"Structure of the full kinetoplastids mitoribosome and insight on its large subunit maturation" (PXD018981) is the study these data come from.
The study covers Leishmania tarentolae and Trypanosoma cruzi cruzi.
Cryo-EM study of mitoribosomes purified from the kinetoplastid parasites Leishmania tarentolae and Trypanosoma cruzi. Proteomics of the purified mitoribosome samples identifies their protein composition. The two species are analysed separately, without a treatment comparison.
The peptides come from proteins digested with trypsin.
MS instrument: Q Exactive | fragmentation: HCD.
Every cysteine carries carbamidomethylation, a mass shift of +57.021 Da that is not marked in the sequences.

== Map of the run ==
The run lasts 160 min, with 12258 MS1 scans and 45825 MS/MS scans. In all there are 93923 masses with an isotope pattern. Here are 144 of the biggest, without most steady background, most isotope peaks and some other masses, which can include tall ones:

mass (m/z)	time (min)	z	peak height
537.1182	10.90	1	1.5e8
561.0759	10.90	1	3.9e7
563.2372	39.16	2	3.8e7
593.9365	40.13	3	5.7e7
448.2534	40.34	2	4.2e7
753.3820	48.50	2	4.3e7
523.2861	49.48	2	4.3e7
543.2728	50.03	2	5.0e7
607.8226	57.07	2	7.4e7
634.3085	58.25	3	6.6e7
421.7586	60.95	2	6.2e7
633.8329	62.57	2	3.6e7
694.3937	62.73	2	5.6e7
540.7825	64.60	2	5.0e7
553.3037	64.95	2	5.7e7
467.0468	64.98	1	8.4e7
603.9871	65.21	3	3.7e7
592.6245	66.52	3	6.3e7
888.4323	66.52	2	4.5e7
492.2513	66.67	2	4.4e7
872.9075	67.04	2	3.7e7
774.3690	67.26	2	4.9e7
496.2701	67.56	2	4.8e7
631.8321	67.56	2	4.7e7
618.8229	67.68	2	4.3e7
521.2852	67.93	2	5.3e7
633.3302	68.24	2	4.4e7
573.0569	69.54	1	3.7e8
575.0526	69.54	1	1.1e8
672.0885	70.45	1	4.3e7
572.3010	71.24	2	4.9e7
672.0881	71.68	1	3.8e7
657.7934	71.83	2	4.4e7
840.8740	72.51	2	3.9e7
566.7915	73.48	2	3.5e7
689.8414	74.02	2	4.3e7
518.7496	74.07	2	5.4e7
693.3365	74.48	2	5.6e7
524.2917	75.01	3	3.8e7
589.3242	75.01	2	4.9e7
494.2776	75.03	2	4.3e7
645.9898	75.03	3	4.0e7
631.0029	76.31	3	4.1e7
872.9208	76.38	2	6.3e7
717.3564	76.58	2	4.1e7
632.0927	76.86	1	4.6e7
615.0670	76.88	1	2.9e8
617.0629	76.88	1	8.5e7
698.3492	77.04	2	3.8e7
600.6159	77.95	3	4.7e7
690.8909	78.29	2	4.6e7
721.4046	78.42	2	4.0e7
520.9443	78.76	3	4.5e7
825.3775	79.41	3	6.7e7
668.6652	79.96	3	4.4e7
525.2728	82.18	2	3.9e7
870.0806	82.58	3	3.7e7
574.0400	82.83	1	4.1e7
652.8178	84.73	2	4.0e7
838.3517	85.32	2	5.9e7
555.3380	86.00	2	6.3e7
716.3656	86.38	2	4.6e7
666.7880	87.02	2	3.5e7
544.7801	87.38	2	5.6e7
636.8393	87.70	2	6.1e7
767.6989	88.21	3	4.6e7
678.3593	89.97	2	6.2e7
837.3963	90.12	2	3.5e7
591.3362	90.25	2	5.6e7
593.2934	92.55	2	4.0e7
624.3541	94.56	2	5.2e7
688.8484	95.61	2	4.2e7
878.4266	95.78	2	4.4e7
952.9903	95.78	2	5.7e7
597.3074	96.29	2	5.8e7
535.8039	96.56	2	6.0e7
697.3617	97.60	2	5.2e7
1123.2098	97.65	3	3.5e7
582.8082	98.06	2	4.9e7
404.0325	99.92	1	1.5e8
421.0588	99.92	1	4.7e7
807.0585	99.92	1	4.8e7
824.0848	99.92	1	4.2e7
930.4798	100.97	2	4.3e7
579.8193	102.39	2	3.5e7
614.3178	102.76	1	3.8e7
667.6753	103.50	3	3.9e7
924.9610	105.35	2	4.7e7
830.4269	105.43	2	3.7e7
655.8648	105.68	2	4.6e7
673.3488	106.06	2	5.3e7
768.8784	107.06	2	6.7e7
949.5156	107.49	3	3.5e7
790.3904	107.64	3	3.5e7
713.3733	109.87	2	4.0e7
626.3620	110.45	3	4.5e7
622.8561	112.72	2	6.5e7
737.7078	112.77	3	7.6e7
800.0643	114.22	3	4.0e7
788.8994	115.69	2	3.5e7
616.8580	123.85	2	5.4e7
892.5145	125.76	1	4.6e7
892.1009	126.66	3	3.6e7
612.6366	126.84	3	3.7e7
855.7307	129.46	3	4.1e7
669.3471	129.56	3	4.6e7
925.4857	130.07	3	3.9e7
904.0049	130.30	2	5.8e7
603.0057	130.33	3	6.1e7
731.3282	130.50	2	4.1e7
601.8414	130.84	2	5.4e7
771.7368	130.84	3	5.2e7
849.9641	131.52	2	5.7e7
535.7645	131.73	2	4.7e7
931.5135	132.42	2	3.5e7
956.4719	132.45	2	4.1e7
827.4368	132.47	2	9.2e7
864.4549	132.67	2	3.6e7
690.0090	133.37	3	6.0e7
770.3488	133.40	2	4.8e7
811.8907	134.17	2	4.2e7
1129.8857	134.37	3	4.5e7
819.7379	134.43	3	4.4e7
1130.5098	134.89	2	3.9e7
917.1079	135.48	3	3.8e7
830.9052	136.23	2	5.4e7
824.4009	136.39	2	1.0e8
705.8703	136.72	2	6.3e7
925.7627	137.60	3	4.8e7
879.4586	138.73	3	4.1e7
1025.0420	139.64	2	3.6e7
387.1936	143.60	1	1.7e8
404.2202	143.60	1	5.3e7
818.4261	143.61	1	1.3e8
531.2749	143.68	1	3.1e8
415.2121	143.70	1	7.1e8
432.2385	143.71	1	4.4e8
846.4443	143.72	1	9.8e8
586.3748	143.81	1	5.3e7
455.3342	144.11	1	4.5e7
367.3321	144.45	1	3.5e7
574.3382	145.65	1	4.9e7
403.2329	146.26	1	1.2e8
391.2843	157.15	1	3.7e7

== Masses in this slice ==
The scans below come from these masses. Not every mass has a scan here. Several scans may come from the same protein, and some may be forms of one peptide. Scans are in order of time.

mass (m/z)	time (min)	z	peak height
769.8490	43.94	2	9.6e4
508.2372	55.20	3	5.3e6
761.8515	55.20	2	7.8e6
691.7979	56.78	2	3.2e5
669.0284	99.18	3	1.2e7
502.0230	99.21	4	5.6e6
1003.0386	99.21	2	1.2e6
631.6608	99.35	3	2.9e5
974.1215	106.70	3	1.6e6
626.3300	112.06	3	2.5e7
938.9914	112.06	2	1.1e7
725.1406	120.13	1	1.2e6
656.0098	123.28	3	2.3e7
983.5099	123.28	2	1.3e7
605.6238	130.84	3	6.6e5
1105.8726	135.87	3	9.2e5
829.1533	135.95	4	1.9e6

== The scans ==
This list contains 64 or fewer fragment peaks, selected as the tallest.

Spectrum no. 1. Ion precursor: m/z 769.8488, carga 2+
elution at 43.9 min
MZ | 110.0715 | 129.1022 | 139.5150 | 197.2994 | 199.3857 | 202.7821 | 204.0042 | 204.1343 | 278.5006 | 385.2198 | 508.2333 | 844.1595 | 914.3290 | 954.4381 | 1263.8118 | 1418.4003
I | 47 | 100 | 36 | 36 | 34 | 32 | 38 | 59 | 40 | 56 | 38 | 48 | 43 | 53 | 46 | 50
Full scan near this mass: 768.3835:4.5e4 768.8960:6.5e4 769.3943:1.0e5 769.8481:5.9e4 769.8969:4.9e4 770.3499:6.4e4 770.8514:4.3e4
Rank 1: RDIPNEDNAM(+15.99)YGK
Reliability: probable, 90%
Ion assignments: 129.1022 -> y1-18 | 204.1343 -> y2 | 385.2198 -> b3 | 954.4381 -> b8

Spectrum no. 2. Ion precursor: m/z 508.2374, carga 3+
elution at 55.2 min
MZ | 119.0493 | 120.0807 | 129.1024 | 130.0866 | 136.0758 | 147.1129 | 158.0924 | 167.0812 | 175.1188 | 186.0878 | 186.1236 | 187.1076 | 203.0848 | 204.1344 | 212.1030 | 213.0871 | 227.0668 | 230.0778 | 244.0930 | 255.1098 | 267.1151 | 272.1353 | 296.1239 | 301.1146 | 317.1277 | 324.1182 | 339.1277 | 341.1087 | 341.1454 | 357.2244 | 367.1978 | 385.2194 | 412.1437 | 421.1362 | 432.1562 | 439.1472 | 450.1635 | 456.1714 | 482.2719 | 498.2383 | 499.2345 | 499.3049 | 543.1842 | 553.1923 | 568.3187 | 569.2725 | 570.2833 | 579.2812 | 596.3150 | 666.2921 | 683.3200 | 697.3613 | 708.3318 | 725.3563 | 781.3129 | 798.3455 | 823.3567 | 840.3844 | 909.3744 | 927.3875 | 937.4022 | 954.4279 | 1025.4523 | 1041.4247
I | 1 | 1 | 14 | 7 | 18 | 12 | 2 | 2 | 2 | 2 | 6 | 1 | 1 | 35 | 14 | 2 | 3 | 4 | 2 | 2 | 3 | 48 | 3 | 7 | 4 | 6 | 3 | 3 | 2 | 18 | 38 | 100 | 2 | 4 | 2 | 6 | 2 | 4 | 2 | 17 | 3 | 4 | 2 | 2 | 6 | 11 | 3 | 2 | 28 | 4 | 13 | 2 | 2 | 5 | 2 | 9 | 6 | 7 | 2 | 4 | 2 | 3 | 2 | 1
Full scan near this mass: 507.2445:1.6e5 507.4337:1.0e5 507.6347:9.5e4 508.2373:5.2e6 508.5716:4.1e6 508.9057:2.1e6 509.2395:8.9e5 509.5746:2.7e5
Compared with scan 1, this peptide measures about 15.99 Da lighter. Recurring here: that scan's b3, b8 and y2.
Rank 1: RDIPNEDNAMYGK
Reliability: confident, 99%
Ion assignments: 129.1024 -> y1-18 | 130.0866 -> y1-17 | 136.0758 -> imm(Y) | 147.1129 -> y1 | 158.0924 -> internal NA-28 | 186.0878 -> internal NA | 186.1236 -> y2-18 | 187.1076 -> y2-17 | 203.0848 -> internal AM | 204.1344 -> y2 | 212.1030 -> internal PN | 230.0778 -> internal DN | 244.0930 -> internal NE | 255.1098 -> b2-17 | 272.1353 -> b2 | 301.1146 -> internal DNA | 317.1277 -> internal NAM | 341.1454 -> internal PNE | 357.2244 -> a3 | 367.1978 -> y3 | 385.2194 -> b3 | 432.1562 -> internal DNAM | 456.1714 -> internal PNED | 482.2719 -> b4 | 498.2383 -> y4 | 568.3187 -> a5 | 569.2725 -> y5 | 596.3150 -> b5 | 666.2921 -> y6-17 | 683.3200 -> y6 | 697.3613 -> a6 | 708.3318 -> b6-17 | 725.3563 -> b6 | 781.3129 -> y7-17 | 798.3455 -> y7 | 823.3567 -> b7-17 | 840.3844 -> b7 | 909.3744 -> y8-18 | 927.3875 -> y8 | 937.4022 -> b8-17 | 954.4279 -> b8 | 1041.4247 -> y9

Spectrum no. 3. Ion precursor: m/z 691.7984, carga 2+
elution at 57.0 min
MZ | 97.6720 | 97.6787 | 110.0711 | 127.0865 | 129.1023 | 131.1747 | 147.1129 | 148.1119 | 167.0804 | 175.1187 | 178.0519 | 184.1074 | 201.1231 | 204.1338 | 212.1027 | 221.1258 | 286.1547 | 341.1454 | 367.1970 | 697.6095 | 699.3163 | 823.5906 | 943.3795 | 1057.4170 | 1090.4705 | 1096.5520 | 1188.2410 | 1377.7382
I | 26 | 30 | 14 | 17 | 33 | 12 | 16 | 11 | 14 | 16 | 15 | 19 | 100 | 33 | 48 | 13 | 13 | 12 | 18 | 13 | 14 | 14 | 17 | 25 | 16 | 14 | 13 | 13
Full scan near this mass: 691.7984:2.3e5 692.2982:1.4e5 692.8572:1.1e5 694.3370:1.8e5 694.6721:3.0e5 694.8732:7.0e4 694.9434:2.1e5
Relative to scan 2, this peptide measures about 140.11 Da lighter. The peaks in common include that scan's y1, y2 and y3.
Rank 1: DIPNEDNAM(+15.99)YGK
Reliability: confident, 99%
Ion assignments: 129.1023 -> y1-18 | 147.1129 -> y1 | 201.1231 -> a2 | 204.1338 -> y2 | 341.1454 -> internal PNE | 367.1970 -> y3 | 699.3163 -> y6 | 943.3795 -> y8 | 1057.4170 -> y9 | 1090.4705 -> y10-64

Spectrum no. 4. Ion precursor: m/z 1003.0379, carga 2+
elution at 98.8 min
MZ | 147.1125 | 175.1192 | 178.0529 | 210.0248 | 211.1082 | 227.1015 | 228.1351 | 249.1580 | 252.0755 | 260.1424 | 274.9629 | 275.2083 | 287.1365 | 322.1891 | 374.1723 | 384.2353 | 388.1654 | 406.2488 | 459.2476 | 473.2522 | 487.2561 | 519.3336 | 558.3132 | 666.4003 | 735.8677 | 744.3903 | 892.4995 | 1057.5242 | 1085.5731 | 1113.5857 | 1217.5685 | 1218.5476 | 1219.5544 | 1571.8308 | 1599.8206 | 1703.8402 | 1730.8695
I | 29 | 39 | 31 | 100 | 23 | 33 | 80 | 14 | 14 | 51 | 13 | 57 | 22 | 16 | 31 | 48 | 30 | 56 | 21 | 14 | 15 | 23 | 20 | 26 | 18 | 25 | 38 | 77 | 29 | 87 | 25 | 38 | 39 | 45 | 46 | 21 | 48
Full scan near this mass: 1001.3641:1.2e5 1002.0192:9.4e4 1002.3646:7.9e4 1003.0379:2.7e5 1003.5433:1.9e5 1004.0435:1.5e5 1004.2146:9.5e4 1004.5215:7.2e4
Rank 1: NLRPGYGQNLPEFIMKK
Reliability: confident, 99%
Ion assignments: 147.1125 -> y1 | 211.1082 -> b2-17 | 227.1015 -> internal PE | 228.1351 -> b2 | 260.1424 -> internal MK | 275.2083 -> y2 | 374.1723 -> internal PEF | 384.2353 -> b3 | 406.2488 -> y3 | 487.2561 -> internal LPEF | 519.3336 -> y4 | 666.4003 -> y5 | 892.4995 -> y7 | 1113.5857 -> b10 | 1571.8308 -> a14 | 1599.8206 -> b14 | 1730.8695 -> b15

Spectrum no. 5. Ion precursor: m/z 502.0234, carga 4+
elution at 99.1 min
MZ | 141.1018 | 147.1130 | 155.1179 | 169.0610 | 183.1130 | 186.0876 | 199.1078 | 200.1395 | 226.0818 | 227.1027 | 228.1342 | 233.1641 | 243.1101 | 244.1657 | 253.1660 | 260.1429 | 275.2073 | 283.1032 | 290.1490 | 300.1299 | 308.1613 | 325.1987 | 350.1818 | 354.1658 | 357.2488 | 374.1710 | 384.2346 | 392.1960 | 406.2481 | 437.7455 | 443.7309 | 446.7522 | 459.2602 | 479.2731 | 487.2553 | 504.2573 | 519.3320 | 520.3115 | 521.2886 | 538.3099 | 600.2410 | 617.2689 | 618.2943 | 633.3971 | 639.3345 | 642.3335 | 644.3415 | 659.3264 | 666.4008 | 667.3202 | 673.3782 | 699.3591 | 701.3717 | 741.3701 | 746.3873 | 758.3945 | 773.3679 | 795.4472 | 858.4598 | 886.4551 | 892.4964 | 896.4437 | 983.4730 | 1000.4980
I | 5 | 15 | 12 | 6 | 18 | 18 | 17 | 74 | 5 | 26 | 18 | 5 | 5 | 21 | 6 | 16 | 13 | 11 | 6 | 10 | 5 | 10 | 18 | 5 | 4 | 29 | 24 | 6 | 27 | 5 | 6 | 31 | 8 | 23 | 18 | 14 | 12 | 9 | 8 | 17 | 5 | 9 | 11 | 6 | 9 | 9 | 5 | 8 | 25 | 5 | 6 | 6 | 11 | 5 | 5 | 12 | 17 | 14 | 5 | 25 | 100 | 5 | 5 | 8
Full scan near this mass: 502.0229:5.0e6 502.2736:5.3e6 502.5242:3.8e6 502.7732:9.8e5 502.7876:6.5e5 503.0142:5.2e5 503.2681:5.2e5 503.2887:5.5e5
The same neutral mass as scan 4, at another charge and at about the same time. Shared peaks include that scan's b2, b3, y1, y2, y3, y4, y5 and y7.
Rank 1: NLRPGYGQNLPEFIMKK
Reliability: confident, 99%
Ion assignments: 147.1130 -> y1 | 186.0876 -> internal GQ | 199.1078 -> internal PE-28 | 200.1395 -> a2 | 227.1027 -> internal PE | 228.1342 -> b2 | 243.1101 -> internal QN | 260.1429 -> internal MK | 275.2073 -> y2 | 300.1299 -> internal GQN | 374.1710 -> internal PEF | 384.2346 -> b3 | 406.2481 -> y3 | 437.7455 -> y7-18^2+ | 443.7309 -> b8^2+ | 446.7522 -> y7^2+ | 487.2553 -> internal LPEF | 519.3320 -> y4 | 521.2886 -> b5-17 | 538.3099 -> b5 | 617.2689 -> internal PGYGQN | 618.2943 -> internal PEFIM | 644.3415 -> y11-17^2+ | 666.4008 -> y5 | 673.3782 -> a6 | 701.3717 -> b6 | 741.3701 -> b7-17 | 746.3873 -> internal PEFIMK | 758.3945 -> b7 | 795.4472 -> y6 | 858.4598 -> a8 | 886.4551 -> b8 | 892.4964 -> y7 | 983.4730 -> b9-17 | 1000.4980 -> b9

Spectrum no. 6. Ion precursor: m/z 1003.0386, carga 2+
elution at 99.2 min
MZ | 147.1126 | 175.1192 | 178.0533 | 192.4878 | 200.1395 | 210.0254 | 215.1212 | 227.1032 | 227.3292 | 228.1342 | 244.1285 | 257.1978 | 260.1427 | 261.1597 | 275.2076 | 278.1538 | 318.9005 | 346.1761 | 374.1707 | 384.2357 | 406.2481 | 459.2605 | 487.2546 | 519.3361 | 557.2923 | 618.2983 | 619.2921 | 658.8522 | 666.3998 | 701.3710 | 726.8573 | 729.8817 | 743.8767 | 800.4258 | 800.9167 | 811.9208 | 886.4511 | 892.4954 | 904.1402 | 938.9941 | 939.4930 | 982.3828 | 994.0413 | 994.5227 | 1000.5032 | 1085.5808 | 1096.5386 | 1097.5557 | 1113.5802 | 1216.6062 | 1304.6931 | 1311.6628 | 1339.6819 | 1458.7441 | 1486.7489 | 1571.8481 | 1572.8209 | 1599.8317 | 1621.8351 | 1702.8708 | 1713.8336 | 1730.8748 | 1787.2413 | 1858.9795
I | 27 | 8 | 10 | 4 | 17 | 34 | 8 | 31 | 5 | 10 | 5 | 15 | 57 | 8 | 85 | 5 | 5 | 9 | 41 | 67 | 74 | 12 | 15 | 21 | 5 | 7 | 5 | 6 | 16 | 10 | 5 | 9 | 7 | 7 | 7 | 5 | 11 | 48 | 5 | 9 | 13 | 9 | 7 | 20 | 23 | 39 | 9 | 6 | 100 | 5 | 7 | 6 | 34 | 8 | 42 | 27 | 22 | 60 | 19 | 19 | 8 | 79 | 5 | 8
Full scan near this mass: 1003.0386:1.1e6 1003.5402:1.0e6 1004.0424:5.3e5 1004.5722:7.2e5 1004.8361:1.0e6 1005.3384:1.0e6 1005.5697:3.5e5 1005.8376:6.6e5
The same precursor as scan 4 and at about the same time. The peaks in common include scan 4's b14, b15, y1, y2, y3, y4, y5 and y7.
Rank 1: NLRPGYGQNLPEFIMKK
Reliability: confident, 99%
Ion assignments: 147.1126 -> y1 | 200.1395 -> a2 | 227.1032 -> internal PE | 228.1342 -> b2 | 257.1978 -> y2-18 | 260.1427 -> internal MK | 261.1597 -> internal FI | 275.2076 -> y2 | 374.1707 -> internal PEF | 384.2357 -> b3 | 406.2481 -> y3 | 487.2546 -> internal LPEF | 519.3361 -> y4 | 557.2923 -> b10^2+ | 618.2983 -> internal PEFIM | 666.3998 -> y5 | 701.3710 -> b6 | 743.8767 -> b13^2+ | 800.4258 -> b14^2+ | 886.4511 -> b8 | 892.4954 -> y7 | 994.0413 -> precursor-18^2+ | 994.5227 -> precursor-17^2+ | 1000.5032 -> b9 | 1085.5808 -> a10 | 1096.5386 -> b10-17 | 1113.5802 -> b10 | 1304.6931 -> y11 | 1339.6819 -> b12 | 1458.7441 -> a13 | 1486.7489 -> b13 | 1599.8317 -> b14 | 1621.8351 -> y14 | 1702.8708 -> a15 | 1713.8336 -> b15-17 | 1730.8748 -> b15 | 1858.9795 -> b16

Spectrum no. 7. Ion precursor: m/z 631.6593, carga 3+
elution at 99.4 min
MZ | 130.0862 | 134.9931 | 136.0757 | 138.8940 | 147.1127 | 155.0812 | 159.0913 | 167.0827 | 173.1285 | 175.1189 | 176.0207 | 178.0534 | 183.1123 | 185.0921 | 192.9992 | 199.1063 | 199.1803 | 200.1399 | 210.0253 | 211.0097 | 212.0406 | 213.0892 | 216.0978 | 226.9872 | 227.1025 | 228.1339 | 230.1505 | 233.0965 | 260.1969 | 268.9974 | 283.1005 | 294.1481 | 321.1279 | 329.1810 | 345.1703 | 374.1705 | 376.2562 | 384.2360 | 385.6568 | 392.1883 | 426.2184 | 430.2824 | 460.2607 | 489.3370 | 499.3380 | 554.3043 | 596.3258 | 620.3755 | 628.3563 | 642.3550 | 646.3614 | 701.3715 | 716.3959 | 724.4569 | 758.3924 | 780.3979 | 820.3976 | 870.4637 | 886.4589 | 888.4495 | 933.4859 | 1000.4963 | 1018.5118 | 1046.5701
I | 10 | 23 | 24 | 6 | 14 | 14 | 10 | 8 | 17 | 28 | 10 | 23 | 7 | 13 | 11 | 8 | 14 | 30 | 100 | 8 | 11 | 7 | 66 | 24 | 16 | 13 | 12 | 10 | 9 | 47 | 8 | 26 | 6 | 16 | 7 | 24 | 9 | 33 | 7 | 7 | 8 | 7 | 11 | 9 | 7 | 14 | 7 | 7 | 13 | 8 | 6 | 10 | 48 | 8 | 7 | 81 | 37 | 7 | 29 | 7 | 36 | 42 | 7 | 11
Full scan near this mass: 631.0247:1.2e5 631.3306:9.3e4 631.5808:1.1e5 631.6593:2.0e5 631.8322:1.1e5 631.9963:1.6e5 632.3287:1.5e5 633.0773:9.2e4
Relative to scan 4, this peptide measures about 112.11 Da lighter. Shared peaks include scan 4's b2, b3 and y1. Shifted by that mass: scan 4's y3 to 294.1481 (y2 here), y5 to 554.3043 (y4 here), y7 to 780.3979 (y6 here).
Rank 1: NLRPGYGQNLPEFIM(+15.99)K
Reliability: confident, 99%
Ion assignments: 130.0862 -> y1-17 | 136.0757 -> imm(Y) | 147.1127 -> y1 | 200.1399 -> a2 | 228.1339 -> b2 | 230.1505 -> y2-64 | 294.1481 -> y2 | 374.1705 -> internal PEF | 384.2360 -> b3 | 554.3043 -> y4 | 701.3715 -> b6 | 716.3959 -> y6-64 | 758.3924 -> b7 | 780.3979 -> y6 | 886.4589 -> b8 | 1000.4963 -> b9

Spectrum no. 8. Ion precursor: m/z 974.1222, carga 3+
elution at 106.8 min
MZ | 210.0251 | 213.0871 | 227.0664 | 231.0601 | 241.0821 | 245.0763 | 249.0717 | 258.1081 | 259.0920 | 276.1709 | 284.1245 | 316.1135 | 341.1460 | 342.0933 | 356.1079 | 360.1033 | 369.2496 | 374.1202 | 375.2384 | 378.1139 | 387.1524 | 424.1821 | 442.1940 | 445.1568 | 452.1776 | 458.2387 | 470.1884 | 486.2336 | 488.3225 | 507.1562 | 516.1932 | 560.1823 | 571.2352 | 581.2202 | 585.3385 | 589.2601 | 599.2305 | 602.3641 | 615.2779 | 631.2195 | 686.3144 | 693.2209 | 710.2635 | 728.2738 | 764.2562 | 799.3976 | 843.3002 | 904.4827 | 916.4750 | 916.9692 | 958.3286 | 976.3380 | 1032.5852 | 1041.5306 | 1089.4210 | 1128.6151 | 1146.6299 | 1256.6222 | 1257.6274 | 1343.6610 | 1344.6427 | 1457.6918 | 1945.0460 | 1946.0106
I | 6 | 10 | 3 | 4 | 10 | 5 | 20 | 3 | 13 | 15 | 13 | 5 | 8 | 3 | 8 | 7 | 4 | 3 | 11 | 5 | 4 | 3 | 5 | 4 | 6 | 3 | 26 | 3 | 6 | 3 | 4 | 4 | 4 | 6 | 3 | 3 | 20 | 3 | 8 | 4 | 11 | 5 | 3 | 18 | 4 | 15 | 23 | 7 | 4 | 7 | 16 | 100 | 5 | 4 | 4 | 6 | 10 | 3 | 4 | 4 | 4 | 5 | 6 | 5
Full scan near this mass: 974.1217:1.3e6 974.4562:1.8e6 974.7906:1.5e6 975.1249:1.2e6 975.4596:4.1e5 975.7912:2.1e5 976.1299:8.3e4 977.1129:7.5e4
Rank 1: FKVLNSSGAKNPPSGFEAIPDAGEEEDD
Reliability: confident, 99%
Ion assignments: 213.0871 -> internal PD | 227.0664 -> internal ED-18 | 231.0601 -> y2-18 | 241.0821 -> internal EE-18 | 245.0763 -> internal ED | 249.0717 -> y2 | 258.1081 -> internal AGE | 259.0920 -> internal EE | 276.1709 -> b2 | 284.1245 -> internal PDA | 316.1135 -> internal GEE | 341.1460 -> internal PDAG | 356.1079 -> internal EED-18 | 360.1033 -> y3-18 | 374.1202 -> internal EED | 375.2384 -> b3 | 378.1139 -> y3 | 387.1524 -> internal AGEE | 445.1568 -> internal GEEE | 470.1884 -> internal PDAGE | 486.2336 -> internal PPSGF | 488.3225 -> b4 | 507.1562 -> y4 | 585.3385 -> b5-17 | 589.2601 -> internal PSGFEA | 599.2305 -> internal PDAGEE | 602.3641 -> b5 | 615.2779 -> internal PPSGFE | 693.2209 -> y6 | 764.2562 -> y7 | 904.4827 -> b9 | 916.4750 -> b18^2+ | 916.9692 -> b18^2+ isotope | 958.3286 -> y9-18 | 976.3380 -> y9 | 1032.5852 -> b10 | 1089.4210 -> y10 | 1128.6151 -> b11-18 | 1146.6299 -> b11

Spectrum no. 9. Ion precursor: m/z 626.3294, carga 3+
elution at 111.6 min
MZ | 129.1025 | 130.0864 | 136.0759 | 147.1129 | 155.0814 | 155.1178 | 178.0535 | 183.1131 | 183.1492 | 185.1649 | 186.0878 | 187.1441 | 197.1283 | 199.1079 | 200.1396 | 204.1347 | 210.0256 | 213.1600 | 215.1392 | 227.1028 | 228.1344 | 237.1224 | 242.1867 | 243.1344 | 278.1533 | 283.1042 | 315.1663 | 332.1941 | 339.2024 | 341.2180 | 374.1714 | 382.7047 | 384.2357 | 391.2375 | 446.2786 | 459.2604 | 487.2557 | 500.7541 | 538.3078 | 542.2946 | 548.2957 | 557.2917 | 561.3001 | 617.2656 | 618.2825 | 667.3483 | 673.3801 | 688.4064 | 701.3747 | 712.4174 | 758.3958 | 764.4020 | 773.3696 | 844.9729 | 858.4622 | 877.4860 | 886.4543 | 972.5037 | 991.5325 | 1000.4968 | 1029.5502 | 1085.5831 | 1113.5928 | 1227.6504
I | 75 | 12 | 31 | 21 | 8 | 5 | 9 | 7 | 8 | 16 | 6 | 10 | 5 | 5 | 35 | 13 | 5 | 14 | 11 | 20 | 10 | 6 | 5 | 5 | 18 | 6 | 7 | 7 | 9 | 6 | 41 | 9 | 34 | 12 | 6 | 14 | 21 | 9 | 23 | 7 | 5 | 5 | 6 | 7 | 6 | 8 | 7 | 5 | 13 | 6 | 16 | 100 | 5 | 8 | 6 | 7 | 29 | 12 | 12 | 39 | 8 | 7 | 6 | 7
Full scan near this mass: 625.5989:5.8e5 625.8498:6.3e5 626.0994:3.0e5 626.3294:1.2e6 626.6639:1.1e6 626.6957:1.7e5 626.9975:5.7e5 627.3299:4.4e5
Against scan 7, this peptide measures about 15.99 Da lighter. Shared peaks include that scan's b2, b3, b6, b7, b8, b9 and y1. Moved by the same mass: that scan's y2 to 278.1533, y6 to 764.4020.
Rank 1: NLRPGYGQNLPEFIMK
Reliability: confident, 99%
Ion assignments: 129.1025 -> y1-18 | 130.0864 -> y1-17 | 136.0759 -> imm(Y) | 147.1129 -> y1 | 155.0814 -> internal PG | 186.0878 -> internal GQ | 199.1079 -> internal PE-28 | 200.1396 -> a2 | 227.1028 -> internal PE | 228.1344 -> b2 | 278.1533 -> y2 | 374.1714 -> internal PEF | 382.7047 -> y6^2+ | 384.2357 -> b3 | 391.2375 -> y3 | 487.2557 -> internal LPEF | 500.7541 -> b9^2+ | 538.3078 -> b5 | 557.2917 -> b10^2+ | 617.2656 -> internal PGYGQN | 667.3483 -> y5 | 673.3801 -> a6 | 701.3747 -> b6 | 758.3958 -> b7 | 764.4020 -> y6 | 858.4622 -> a8 | 877.4860 -> y7 | 886.4543 -> b8 | 972.5037 -> a9 | 991.5325 -> y8 | 1000.4968 -> b9

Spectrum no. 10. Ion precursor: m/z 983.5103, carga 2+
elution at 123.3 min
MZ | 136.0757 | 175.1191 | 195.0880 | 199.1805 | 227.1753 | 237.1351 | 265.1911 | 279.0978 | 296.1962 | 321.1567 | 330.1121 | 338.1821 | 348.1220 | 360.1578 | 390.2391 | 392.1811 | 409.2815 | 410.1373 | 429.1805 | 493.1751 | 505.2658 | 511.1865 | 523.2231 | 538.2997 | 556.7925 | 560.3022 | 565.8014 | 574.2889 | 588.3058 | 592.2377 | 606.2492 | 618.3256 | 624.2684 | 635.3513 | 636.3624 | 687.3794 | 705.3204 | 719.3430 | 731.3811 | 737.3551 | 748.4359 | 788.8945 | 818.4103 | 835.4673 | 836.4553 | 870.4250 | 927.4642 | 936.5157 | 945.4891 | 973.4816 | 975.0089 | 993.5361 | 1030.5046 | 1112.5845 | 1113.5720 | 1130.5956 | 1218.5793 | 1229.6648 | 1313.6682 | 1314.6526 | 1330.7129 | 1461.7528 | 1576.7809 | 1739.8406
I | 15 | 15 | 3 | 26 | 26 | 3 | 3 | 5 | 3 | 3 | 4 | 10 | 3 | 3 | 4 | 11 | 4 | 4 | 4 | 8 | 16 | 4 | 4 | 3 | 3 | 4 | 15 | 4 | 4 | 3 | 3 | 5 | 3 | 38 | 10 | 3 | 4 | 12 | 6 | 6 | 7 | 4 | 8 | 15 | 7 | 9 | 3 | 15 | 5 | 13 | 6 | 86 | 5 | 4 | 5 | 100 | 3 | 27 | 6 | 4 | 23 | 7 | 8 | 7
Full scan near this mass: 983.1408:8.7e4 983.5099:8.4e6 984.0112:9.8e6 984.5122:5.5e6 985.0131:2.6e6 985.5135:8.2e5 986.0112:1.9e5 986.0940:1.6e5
Rank 1: LLYDMTVHGTSLPSIYR
Reliability: confident, 99%
Ion assignments: 136.0757 -> imm(Y) | 175.1191 -> y1 | 195.0880 -> internal HG | 199.1805 -> a2 | 227.1753 -> b2 | 237.1351 -> internal VH | 279.0978 -> internal YD | 321.1567 -> y2-17 | 330.1121 -> internal DMT-18 | 338.1821 -> y2 | 348.1220 -> internal DMT | 390.2391 -> b3 | 392.1811 -> internal LYD | 410.1373 -> internal YDM | 505.2658 -> b4 | 511.1865 -> internal YDMT | 523.2231 -> internal LYDM | 538.2997 -> y4 | 556.7925 -> y10-18^2+ | 565.8014 -> y10^2+ | 618.3256 -> y5-17 | 635.3513 -> y5 | 719.3430 -> b6-18 | 731.3811 -> y13^2+ | 737.3551 -> b6 | 748.4359 -> y6 | 788.8945 -> y14^2+ | 818.4103 -> b7-18 | 835.4673 -> y7 | 870.4250 -> y15^2+ | 936.5157 -> y8 | 945.4891 -> a8 | 973.4816 -> b8 | 993.5361 -> y9 | 1030.5046 -> b9 | 1112.5845 -> y10-18 | 1113.5720 -> y10-17 | 1130.5956 -> y10 | 1218.5793 -> b11 | 1229.6648 -> y11 | 1313.6682 -> b12-18 | 1330.7129 -> y12 | 1461.7528 -> y13 | 1576.7809 -> y14 | 1739.8406 -> y15

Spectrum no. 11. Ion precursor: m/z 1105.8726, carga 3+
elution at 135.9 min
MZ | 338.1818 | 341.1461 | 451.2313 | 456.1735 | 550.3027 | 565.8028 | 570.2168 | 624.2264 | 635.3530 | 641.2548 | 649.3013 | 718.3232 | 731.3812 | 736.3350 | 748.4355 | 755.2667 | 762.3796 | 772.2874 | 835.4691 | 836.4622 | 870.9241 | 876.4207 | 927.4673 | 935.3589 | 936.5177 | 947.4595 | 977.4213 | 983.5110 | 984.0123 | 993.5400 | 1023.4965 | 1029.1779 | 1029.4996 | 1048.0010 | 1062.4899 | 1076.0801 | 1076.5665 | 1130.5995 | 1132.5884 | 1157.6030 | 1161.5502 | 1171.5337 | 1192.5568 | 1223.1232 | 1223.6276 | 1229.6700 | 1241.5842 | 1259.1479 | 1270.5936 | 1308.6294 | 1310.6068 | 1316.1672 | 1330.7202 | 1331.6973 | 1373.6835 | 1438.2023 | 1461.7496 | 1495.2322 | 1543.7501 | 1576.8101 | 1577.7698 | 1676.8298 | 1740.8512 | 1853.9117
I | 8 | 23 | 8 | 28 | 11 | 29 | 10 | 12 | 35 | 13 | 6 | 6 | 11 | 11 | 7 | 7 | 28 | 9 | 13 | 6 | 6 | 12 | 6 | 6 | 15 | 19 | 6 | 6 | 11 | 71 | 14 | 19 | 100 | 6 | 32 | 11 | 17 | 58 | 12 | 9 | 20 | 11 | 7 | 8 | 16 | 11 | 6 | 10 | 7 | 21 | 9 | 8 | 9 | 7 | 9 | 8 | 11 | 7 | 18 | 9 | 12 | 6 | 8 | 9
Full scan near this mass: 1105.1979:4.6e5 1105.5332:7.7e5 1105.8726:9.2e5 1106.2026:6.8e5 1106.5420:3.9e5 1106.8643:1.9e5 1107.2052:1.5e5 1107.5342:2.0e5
Rank 1: DIPNEDN(+0.98)AMYGKLLYDMTVHGTSLPSIYR picked at isotope +1
Reliability: possible, 55%
Alternative assignments: DIPNEDNAMYGKLLYDMTVHGTSLPSIYR picked at isotope +2 [unlikely, 30%]
Deamidation and a 13C precursor both add about 1 Da.
Ion assignments, assuming the first: 338.1818 -> y2 | 341.1461 -> internal PNE | 456.1735 -> internal PNED | 565.8028 -> y10^2+ | 635.3530 -> y5 | 731.3812 -> y13^2+ | 748.4355 -> y6 | 835.4691 -> y7 | 936.5177 -> y8 | 983.5110 -> y17^2+ | 984.0123 -> y17^2+ isotope | 993.5400 -> y9 | 1029.4996 -> y27^3+ | 1076.0801 -> y19^2+ | 1130.5995 -> y10 | 1157.6030 -> y20^2+ | 1223.1232 -> y21^2+ | 1223.6276 -> y21^2+ isotope | 1229.6700 -> y11 | 1316.1672 -> y23^2+ | 1330.7202 -> y12 | 1373.6835 -> y24^2+ | 1438.2023 -> y25^2+ | 1461.7496 -> y13 | 1495.2322 -> y26^2+ | 1543.7501 -> y27^2+

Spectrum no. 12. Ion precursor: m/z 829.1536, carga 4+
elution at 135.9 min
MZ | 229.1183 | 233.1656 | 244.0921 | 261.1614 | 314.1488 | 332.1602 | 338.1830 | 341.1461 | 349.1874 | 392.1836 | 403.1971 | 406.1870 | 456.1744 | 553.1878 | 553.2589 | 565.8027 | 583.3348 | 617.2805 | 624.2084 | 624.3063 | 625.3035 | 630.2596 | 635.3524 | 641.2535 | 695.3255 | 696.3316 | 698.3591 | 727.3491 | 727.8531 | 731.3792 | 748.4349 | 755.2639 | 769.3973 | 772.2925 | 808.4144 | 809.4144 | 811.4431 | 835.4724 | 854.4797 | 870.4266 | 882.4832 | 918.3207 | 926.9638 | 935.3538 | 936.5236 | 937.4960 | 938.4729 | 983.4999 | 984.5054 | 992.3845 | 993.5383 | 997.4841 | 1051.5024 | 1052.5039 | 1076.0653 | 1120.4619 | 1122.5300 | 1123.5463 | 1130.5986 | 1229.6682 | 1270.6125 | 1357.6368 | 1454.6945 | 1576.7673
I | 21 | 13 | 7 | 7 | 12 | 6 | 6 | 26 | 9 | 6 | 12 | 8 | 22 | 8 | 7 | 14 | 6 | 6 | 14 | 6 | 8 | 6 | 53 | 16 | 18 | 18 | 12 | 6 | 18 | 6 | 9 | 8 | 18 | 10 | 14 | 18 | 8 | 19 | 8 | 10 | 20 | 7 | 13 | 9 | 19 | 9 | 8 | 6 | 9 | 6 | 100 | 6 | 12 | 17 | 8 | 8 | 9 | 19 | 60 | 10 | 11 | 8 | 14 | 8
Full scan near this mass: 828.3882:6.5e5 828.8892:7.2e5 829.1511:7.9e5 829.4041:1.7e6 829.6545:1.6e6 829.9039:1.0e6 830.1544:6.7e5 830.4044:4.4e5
Against scan 10, this peptide measures about 1347.58 Da heavier. The peaks in common include that scan's y8, y9, y10, y10^2+, y11, y13^2+, y14 and y15^2+.
Rank 1: DIPNEDNAMYGKLLYDMTVHGTSLPSIYR
Reliability: confident, 99%
Ion assignments: 229.1183 -> b2 | 244.0921 -> internal NE | 338.1830 -> y2 | 341.1461 -> internal PNE | 349.1874 -> internal YGK | 392.1836 -> internal LYD | 456.1744 -> internal PNED | 565.8027 -> y10^2+ | 635.3524 -> y5 | 641.2535 -> internal PNEDNA | 731.3792 -> y13^2+ | 748.4349 -> y6 | 835.4724 -> y7 | 870.4266 -> y15^2+ | 926.9638 -> y16^2+ | 936.5236 -> y8 | 983.4999 -> y17^2+ | 993.5383 -> y9 | 1076.0653 -> y19^2+ | 1130.5986 -> y10 | 1229.6682 -> y11 | 1576.7673 -> y14
Apparently also in the isolation window: AMPSFANEIAAFACR, charge 2, m/z 828.39; its peaks: 406.1870 -> y3 | 553.2589 -> y4 | 808.4144 -> y7 | 1051.5024 -> y9

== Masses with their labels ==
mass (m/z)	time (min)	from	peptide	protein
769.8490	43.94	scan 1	RDIPNEDNAM(+15.99)YGK	Uncharacterized protein (A0A640KK98)
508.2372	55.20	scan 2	RDIPNEDNAMYGK	Uncharacterized protein (A0A640KK98)
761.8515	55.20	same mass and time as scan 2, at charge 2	RDIPNEDNAMYGK	Uncharacterized protein (A0A640KK98)
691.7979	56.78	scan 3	DIPNEDNAM(+15.99)YGK	Uncharacterized protein (A0A640KK98)
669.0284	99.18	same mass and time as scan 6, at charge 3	NLRPGYGQNLPEFIMKK	Uncharacterized protein (A0A640KK98)
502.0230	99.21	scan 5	NLRPGYGQNLPEFIMKK	Uncharacterized protein (A0A640KK98)
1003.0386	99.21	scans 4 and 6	NLRPGYGQNLPEFIMKK	Uncharacterized protein (A0A640KK98)
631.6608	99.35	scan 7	NLRPGYGQNLPEFIM(+15.99)K	Uncharacterized protein (A0A640KK98)
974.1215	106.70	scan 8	FKVLNSSGAKNPPSGFEAIPDAGEEEDD	Uncharacterized protein (A0A640KK98)
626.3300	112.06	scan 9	NLRPGYGQNLPEFIMK	Uncharacterized protein (A0A640KK98)
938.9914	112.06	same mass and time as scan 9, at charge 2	NLRPGYGQNLPEFIMK	Uncharacterized protein (A0A640KK98)
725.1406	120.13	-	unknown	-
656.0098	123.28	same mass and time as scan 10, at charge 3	LLYDMTVHGTSLPSIYR	Uncharacterized protein (A0A640KK98)
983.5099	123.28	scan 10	LLYDMTVHGTSLPSIYR	Uncharacterized protein (A0A640KK98)
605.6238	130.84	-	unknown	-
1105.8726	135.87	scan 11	DIPNEDN(+0.98)AMYGKLLYDMTVHGTSLPSIYR picked at isotope +1 (uncertain)	Uncharacterized protein (A0A640KK98)
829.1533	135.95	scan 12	DIPNEDNAMYGKLLYDMTVHGTSLPSIYR	Uncharacterized protein (A0A640KK98)

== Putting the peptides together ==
- Scans 1, 2, 3, 4, 5, 6, 7, 8, 9, 10, 11 and 12: 7 peptides of Uncharacterized protein (LtaPh_2701800, A0A640KK98). These scans cover residues 73-89, 103-132 and 152-179 of its 179 residues.